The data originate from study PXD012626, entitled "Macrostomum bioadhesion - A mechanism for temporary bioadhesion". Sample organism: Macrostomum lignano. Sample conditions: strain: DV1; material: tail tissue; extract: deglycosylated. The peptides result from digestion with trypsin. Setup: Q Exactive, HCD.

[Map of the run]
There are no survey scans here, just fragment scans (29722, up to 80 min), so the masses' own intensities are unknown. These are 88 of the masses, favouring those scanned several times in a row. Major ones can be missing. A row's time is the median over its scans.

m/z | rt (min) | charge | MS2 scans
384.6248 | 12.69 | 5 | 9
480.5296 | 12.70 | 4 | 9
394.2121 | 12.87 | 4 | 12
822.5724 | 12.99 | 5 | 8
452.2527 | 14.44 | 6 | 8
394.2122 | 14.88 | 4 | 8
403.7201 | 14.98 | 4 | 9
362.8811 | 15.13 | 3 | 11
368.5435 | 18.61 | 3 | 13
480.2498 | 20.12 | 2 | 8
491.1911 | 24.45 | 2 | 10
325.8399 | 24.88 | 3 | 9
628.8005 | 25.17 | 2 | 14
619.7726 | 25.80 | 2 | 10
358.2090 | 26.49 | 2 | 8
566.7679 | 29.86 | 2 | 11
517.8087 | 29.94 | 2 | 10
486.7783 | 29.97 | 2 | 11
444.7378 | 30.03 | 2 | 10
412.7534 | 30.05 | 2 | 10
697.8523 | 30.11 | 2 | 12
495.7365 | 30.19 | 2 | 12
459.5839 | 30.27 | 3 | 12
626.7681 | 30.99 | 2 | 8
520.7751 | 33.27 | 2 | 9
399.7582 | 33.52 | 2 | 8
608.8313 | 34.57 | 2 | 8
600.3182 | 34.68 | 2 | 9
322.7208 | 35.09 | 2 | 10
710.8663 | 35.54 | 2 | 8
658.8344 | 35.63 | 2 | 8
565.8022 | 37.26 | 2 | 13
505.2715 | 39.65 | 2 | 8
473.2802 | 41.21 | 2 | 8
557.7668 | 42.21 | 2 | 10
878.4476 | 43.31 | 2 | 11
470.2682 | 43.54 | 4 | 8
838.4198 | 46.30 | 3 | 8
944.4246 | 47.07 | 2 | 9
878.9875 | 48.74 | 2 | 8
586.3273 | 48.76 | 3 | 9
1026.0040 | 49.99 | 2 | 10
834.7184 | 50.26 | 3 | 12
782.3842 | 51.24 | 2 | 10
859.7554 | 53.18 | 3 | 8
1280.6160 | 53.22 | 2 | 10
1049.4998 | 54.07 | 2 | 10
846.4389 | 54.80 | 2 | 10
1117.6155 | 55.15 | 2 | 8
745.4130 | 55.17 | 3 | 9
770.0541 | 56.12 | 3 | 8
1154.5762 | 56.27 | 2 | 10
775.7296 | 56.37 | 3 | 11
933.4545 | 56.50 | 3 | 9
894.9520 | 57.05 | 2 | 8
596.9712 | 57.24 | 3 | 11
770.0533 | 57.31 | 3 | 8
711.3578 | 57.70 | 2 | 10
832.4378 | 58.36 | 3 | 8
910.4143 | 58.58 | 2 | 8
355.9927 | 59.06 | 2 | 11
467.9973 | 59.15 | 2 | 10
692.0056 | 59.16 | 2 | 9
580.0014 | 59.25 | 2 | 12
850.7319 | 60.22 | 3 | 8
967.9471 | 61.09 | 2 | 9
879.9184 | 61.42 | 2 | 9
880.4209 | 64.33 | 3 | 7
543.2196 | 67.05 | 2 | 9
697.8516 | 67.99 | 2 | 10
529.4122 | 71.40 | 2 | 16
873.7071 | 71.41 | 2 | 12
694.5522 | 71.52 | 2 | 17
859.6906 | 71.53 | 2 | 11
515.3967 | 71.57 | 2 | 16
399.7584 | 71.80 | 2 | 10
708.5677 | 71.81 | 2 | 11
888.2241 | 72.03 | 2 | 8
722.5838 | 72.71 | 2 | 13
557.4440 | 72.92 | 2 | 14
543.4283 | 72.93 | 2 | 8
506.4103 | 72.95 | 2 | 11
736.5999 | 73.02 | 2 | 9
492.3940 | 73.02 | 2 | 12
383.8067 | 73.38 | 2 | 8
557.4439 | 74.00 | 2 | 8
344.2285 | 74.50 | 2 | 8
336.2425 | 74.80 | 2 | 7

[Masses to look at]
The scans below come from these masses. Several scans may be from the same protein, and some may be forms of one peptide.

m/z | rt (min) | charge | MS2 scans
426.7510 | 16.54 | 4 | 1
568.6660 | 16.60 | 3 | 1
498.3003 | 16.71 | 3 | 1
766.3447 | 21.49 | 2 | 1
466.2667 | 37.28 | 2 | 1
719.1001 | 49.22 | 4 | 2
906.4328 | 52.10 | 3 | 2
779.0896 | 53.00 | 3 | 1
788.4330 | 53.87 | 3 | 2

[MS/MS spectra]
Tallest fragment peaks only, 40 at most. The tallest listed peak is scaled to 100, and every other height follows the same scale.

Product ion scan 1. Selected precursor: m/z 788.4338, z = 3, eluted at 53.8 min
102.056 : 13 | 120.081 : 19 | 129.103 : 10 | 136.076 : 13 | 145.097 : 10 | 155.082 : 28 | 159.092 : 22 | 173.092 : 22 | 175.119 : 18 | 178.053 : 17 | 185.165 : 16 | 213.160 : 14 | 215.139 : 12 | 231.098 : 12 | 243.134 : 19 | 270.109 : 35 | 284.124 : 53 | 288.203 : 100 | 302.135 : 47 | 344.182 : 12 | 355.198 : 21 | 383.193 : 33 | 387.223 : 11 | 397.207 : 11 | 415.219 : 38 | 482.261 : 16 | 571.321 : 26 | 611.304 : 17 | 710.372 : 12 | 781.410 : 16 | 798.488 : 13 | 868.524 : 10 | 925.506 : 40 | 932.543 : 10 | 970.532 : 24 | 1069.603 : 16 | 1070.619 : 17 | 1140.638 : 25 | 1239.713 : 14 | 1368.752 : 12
Peaks accounted for:
- 102.056: E immonium
- 145.097: a2
- 155.082: b2-H2O
- 173.092: b2
- 175.119: y1
- 185.165: int. LV-CO
- 213.160: int. LV
- 215.139: int. EL-CO
- 231.098: int. TE
- 243.134: int. EL
- 270.109: int. PGD
- 284.124: b3-H2O
- 288.203: y2
- 302.135: b3
- 344.182: int. TEL
- 383.193: int. PGDI
- 387.223: a4
- 397.207: b4-H2O
- 415.219: b4
- 482.261: int. PGDIV
- 571.321: y5
- 611.304: int. PGDIVE
- 798.488: y7
- 925.506: y18²⁺
- 970.532: y9
- 1069.603: y10
- 1140.638: y11
- 1239.713: y12
- 1368.752: y13
Putative peptide: ATELVPGDIVEVAVGDKVPADIR (confidence 0.99)
Protein: a variant or close relative of Calcium-transporting ATPase (BOX15_Mlig019375g6, A0A267G669)

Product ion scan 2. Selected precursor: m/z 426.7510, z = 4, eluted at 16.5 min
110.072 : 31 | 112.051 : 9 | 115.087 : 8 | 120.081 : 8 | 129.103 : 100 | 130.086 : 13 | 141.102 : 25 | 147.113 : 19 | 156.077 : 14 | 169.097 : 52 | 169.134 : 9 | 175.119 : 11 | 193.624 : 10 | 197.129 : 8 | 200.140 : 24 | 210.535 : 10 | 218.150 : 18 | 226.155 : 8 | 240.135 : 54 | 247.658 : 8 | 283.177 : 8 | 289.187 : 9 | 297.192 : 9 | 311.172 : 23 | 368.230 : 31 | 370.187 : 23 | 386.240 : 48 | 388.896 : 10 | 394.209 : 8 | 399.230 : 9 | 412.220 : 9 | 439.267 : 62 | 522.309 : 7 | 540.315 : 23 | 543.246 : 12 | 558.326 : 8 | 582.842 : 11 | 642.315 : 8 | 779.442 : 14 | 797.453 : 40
Peaks accounted for:
- 129.103: y1-H2O
- 130.086: y1-NH3
- 141.102: int. PA-CO
- 147.113: y1
- 169.097: int. PA
- 193.624: y4²⁺
- 200.140: y2-H2O
- 218.150: y2
- 226.155: b2
- 240.135: int. PAA
- 289.187: y3
- 297.192: b3
- 311.172: int. PAAA
- 368.230: b4
- 386.240: y4
- 388.896: y13³⁺
- 399.230: y9²⁺
- 412.220: int. PAAAT
- 439.267: b5
- 522.309: b6-H2O
- 540.315: b6
- 558.326: y6
- 582.842: y13²⁺
- 779.442: b9
- 797.453: y9
Putative peptide: KPAAATPAAKPAAATPAAK (confidence 0.99)
Protein: RRM domain-containing protein (BOX15_Mlig016750g3, A0A267E087)

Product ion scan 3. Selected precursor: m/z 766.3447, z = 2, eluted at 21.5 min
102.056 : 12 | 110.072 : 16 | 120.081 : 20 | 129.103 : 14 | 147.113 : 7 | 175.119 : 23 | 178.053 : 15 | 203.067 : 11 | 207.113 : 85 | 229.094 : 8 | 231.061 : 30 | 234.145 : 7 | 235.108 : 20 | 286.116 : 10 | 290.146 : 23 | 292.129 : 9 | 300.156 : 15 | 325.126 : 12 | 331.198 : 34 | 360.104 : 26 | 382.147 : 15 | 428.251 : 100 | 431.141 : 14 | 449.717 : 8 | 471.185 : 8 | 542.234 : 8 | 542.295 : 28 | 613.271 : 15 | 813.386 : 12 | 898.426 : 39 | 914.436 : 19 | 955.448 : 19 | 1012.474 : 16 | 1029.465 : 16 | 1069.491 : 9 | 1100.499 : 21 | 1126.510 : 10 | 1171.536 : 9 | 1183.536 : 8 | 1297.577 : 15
Peaks accounted for:
- 120.081: F immonium
- 129.103: y1-H2O
- 147.113: y1
- 203.067: int. SD
- 207.113: a2
- 229.094: int. GGGG
- 234.145: y2
- 235.108: b2
- 292.129: b3
- 331.198: y3
- 428.251: y4
- 449.717: y9²⁺
- 471.185: int. PGSDN
- 542.295: y5
- 898.426: y9
- 955.448: y10
- 1012.474: y11
- 1069.491: y12
- 1126.510: y13
- 1183.536: y14
- 1297.577: y16
Putative peptide: SFGGGGGGGPGSDNPPSK (confidence 0.99)
Protein: RRM domain-containing protein (BOX15_Mlig016750g3, A0A267E087)

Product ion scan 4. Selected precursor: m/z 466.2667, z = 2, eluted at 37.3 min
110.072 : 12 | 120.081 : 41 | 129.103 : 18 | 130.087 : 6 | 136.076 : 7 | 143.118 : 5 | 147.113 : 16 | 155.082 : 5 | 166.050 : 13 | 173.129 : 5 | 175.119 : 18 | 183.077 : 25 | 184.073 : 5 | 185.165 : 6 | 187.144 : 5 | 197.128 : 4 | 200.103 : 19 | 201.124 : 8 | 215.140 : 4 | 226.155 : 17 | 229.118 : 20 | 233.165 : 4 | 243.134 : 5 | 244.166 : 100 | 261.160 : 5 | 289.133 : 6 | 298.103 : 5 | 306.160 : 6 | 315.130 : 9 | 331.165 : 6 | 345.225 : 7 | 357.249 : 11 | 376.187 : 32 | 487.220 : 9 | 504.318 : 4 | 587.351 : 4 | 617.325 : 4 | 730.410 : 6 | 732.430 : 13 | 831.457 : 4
Peaks accounted for:
- 120.081: F immonium
- 129.103: y1-H2O
- 130.087: y1-NH3
- 147.113: y1
- 183.077: b2-NH3
- 200.103: b2
- 201.124: int. DL-CO
- 226.155: y2-H2O
- 229.118: int. DL
- 233.165: int. LF-CO
- 244.166: y2
- 261.160: int. LF
- 298.103: b3-NH3
- 315.130: b3
- 357.249: y3
- 376.187: int. DLF
- 504.318: y4
- 732.430: y6
Putative peptide: AQDLFIPK (confidence 0.99)
Protein: RRM domain-containing protein (BOX15_Mlig016750g3, A0A267E087)

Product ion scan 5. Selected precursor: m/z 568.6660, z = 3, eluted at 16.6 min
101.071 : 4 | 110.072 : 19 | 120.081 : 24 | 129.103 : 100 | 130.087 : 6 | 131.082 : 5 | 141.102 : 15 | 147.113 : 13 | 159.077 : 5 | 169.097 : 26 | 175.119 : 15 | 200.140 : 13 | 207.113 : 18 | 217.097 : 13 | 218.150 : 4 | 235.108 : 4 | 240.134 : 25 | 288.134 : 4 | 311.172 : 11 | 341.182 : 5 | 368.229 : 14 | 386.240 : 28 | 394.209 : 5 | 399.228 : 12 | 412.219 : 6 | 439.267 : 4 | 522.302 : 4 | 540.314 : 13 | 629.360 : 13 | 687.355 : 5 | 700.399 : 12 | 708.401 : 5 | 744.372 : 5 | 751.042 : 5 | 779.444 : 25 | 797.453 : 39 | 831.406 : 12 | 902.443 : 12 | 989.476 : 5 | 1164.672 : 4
The same neutral mass as scan 2, at another charge and at about the same time. The peaks in common include that scan's b5, b6, b9, y1, y2, y4, y9 and y9²⁺.
Peaks accounted for:
- 129.103: y1-H2O
- 130.087: y1-NH3
- 147.113: y1
- 200.140: y2-H2O
- 218.150: y2
- 240.134: int. PAA
- 311.172: int. PAAA
- 341.182: int. AATP
- 368.229: b4
- 386.240: y4
- 399.228: y9²⁺
- 412.219: int. PAAAT
- 439.267: b5
- 522.302: b6-H2O
- 540.314: b6
- 629.360: y7
- 700.399: y8
- 708.401: b8
- 779.444: b9
- 797.453: y9
- 1164.672: y13
Putative peptide: KPAAATPAAKPAAATPAAK (confidence 0.99)
Protein: RRM domain-containing protein (BOX15_Mlig016750g3, A0A267E087)

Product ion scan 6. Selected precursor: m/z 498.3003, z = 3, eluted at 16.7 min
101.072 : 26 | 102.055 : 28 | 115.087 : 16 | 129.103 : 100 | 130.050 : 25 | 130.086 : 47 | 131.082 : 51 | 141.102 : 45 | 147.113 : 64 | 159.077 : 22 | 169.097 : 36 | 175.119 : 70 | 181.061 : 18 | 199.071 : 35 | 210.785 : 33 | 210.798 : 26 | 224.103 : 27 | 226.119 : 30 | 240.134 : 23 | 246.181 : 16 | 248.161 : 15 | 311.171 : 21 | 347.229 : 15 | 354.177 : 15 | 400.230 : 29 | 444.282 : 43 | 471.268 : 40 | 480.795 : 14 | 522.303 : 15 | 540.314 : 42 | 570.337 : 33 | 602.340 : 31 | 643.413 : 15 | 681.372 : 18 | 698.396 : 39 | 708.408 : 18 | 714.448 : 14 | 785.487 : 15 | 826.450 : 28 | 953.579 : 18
Peaks accounted for:
- 129.103: y1-H2O
- 130.086: y1-NH3
- 147.113: y1
- 240.134: int. PAA
- 248.161: y2
- 311.171: int. PAAA
- 347.229: y3
- 444.282: y4
- 522.303: b6-H2O
- 540.314: b6
- 643.413: y6
- 708.408: b8
- 714.448: y7
- 785.487: y8
- 953.579: y10
Putative peptide: KPAAATPAAAAKPVTK (confidence 0.99)
Protein: RRM domain-containing protein (BOX15_Mlig016750g3, A0A267E087)

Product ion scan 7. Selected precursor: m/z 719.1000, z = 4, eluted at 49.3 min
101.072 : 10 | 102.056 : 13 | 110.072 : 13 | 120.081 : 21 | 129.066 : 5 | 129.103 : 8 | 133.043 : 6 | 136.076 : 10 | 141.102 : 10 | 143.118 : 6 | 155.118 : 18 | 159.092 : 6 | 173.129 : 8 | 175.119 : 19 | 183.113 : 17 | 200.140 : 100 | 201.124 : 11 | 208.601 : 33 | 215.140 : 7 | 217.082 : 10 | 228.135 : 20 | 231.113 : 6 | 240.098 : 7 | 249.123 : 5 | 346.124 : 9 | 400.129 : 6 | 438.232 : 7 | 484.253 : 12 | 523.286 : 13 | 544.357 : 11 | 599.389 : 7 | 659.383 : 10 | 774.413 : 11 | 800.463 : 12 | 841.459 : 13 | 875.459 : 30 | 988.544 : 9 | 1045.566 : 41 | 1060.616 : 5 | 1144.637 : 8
Peaks accounted for:
- 101.072: Q immonium
- 102.056: E immonium
- 110.072: H immonium
- 120.081: F immonium
- 133.043: C(cam) immonium
- 175.119: y1
- 200.140: a2
- 215.140: int. LT
- 217.082: int. SE
- 228.135: b2
- 346.124: int. SEE
- 438.232: y7²⁺
- 523.286: y9²⁺
- 544.357: y4
- 659.383: y5
- 774.413: y6
- 875.459: y7
- 988.544: y8
- 1045.566: y9
- 1144.637: y10
Putative peptide: NIEQC(+57.02)LEHFNVSEEVGLTDDQIKR (confidence 0.90)
Protein: Calcium-transporting ATPase (BOX15_Mlig019375g6, A0A267G669)

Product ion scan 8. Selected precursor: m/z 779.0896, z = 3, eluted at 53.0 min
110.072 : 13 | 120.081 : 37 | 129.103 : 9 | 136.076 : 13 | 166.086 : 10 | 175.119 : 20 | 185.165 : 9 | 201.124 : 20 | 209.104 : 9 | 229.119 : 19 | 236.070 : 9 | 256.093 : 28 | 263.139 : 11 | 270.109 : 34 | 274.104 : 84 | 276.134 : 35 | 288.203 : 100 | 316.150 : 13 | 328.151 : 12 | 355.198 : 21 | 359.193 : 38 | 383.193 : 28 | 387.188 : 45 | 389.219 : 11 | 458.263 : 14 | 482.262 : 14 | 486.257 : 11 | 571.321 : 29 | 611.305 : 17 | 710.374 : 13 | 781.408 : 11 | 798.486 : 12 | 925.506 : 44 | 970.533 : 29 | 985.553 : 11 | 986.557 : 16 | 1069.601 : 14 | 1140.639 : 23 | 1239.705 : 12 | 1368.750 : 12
Peaks accounted for:
- 175.119: y1
- 201.124: int. DL-CO
- 229.119: int. DL
- 256.093: b3-H2O
- 270.109: int. PGD
- 274.104: b3
- 288.203: y2
- 316.150: int. SDL
- 359.193: a4
- 383.193: int. PGDI
- 387.188: b4
- 458.263: a5
- 482.262: int. PGDIV
- 486.257: b5
- 571.321: y5
- 611.305: int. PGDIVE
- 798.486: y7
- 925.506: y18²⁺
- 970.533: y9
- 1069.601: y10
- 1140.639: y11
- 1239.705: y12
- 1368.750: y13
Putative peptide: ASDLVPGDIVEVAVGDKVPADIR (confidence 0.99)
Protein: Calcium-transporting ATPase (BOX15_Mlig019375g6, A0A267G669)

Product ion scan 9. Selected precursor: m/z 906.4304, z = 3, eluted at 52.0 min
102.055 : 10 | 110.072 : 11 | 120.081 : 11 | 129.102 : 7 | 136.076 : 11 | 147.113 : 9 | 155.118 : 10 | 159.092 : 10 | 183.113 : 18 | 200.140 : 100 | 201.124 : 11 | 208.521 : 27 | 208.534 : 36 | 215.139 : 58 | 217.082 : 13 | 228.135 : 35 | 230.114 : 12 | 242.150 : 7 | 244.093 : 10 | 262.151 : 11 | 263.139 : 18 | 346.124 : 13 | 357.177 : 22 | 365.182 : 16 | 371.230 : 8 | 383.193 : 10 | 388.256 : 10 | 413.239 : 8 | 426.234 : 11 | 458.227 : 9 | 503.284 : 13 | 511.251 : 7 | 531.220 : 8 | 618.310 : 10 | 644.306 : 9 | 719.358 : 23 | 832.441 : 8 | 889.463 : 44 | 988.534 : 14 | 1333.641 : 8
Relative to scan 7, this peptide measures about 156.10 Da lighter. The peaks in common include scan 7's b2. Moved by the same mass: scan 7's y4 to 388.256 (y3 here), y5 to 503.284 (y4 here), y6 to 618.310 (y5 here), y7 to 719.358 (y6 here), y8 to 832.441 (y7 here).
Peaks accounted for:
- 102.055: E immonium
- 110.072: H immonium
- 120.081: F immonium
- 129.102: y1-H2O
- 147.113: y1
- 200.140: a2
- 215.139: int. LT
- 217.082: int. SE
- 228.135: b2
- 242.150: int. QI
- 244.093: int. DQ
- 346.124: int. SEE
- 357.177: b3
- 371.230: y3-NH3
- 388.256: y3
- 503.284: y4
- 531.220: int. IEQC(+57.02)
- 618.310: y5
- 719.358: y6
- 832.441: y7
- 889.463: y8
- 988.534: y9
- 1333.641: y12
Putative peptide: NIEQC(+57.02)LEHFNVSEEVGLTDDQIK (confidence 0.99)
Protein: Calcium-transporting ATPase (BOX15_Mlig019375g6, A0A267G669)

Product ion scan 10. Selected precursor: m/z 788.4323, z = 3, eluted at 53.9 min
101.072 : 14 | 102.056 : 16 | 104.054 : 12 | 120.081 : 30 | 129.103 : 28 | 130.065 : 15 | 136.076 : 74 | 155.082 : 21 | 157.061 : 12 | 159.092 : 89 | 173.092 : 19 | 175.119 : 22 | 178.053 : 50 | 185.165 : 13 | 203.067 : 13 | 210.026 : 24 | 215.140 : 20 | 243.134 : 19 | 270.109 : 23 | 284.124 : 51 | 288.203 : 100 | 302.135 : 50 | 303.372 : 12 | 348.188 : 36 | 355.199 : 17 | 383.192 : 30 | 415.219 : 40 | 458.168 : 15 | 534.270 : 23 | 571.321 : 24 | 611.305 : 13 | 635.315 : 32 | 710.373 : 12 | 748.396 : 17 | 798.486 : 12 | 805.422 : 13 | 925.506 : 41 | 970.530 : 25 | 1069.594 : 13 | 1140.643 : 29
Same precursor as scan 1 and at about the same time. Recurring here: scan 1's y1, y2, y5, y7, y9, y10, y11 and y18²⁺.
Peaks accounted for:
- 102.056: E immonium
- 155.082: b2-H2O
- 173.092: b2
- 175.119: y1
- 215.140: int. EL-CO
- 243.134: int. EL
- 270.109: int. PGD
- 284.124: b3-H2O
- 288.203: y2
- 302.135: b3
- 383.192: int. PGDI
- 415.219: b4
- 571.321: y5
- 611.305: int. PGDIVE
- 798.486: y7
- 925.506: y18²⁺
- 970.530: y9
- 1069.594: y10
- 1140.643: y11
Putative peptide: ATELVPGDIVEVAVGDKVPADIR (confidence 0.99)
Protein: a variant or close relative of Calcium-transporting ATPase (BOX15_Mlig019375g6, A0A267G669)

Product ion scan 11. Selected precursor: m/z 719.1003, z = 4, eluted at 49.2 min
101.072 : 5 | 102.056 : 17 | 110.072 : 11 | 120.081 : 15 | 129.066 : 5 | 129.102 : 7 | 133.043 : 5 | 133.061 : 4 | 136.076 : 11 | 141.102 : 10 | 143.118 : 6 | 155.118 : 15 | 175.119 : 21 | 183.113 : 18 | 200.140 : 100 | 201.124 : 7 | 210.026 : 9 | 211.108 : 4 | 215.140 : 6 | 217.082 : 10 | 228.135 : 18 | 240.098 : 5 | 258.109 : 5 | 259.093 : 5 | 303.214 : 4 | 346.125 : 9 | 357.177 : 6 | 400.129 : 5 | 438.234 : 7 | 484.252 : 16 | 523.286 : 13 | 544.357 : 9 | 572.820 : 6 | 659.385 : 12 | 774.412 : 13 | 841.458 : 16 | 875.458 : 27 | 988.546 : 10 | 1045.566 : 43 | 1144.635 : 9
Same precursor as scan 7 and at about the same time. Recurring here: that scan's y5, y6, y7, y7²⁺, y8, y9, y9²⁺ and y10.
Peaks accounted for:
- 101.072: Q immonium
- 102.056: E immonium
- 110.072: H immonium
- 120.081: F immonium
- 133.043: C(cam) immonium
- 175.119: y1
- 200.140: a2
- 211.108: b2-NH3
- 215.140: int. LT
- 217.082: int. SE
- 228.135: b2
- 240.098: int. EQ-H2O
- 258.109: int. EQ
- 259.093: int. EE
- 303.214: y2
- 346.125: int. SEE
- 357.177: b3
- 438.234: y7²⁺
- 523.286: y9²⁺
- 544.357: y4
- 572.820: y10²⁺
- 659.385: y5
- 774.412: y6
- 875.458: y7
- 988.546: y8
- 1045.566: y9
- 1144.635: y10
Putative peptide: NIEQC(+57.02)LEHFNVSEEVGLTDDQIKR (confidence 0.90)
Protein: Calcium-transporting ATPase (BOX15_Mlig019375g6, A0A267G669)

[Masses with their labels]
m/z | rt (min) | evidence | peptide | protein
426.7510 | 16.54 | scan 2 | KPAAATPAAKPAAATPAAK | RRM domain-containing protein (A0A267E087)
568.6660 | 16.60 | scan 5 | KPAAATPAAKPAAATPAAK | RRM domain-containing protein (A0A267E087)
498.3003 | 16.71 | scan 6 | KPAAATPAAAAKPVTK | RRM domain-containing protein (A0A267E087)
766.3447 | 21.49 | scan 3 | SFGGGGGGGPGSDNPPSK | RRM domain-containing protein (A0A267E087)
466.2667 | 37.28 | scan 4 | AQDLFIPK | RRM domain-containing protein (A0A267E087)
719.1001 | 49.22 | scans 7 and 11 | NIEQC(+57.02)LEHFNVSEEVGLTDDQIKR | Calcium-transporting ATPase (A0A267G669)
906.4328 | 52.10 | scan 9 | NIEQC(+57.02)LEHFNVSEEVGLTDDQIK | Calcium-transporting ATPase (A0A267G669)
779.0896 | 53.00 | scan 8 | ASDLVPGDIVEVAVGDKVPADIR | Calcium-transporting ATPase (A0A267G669)
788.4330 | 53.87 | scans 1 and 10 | ATELVPGDIVEVAVGDKVPADIR | a variant or close relative of Calcium-transporting ATPase (A0A267G669)

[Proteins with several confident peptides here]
- Scans 1, 7, 8, 9, 10 and 11: 4 peptides of Calcium-transporting ATPase (BOX15_Mlig019375g6, A0A267G669) or of its close relatives.
- Scans 2, 3, 4, 5 and 6: 4 peptides of RRM domain-containing protein (BOX15_Mlig016750g3, A0A267E087). These scans cover residues 101-119, 221-236, 640-657 and 680-687 of its 805 residues.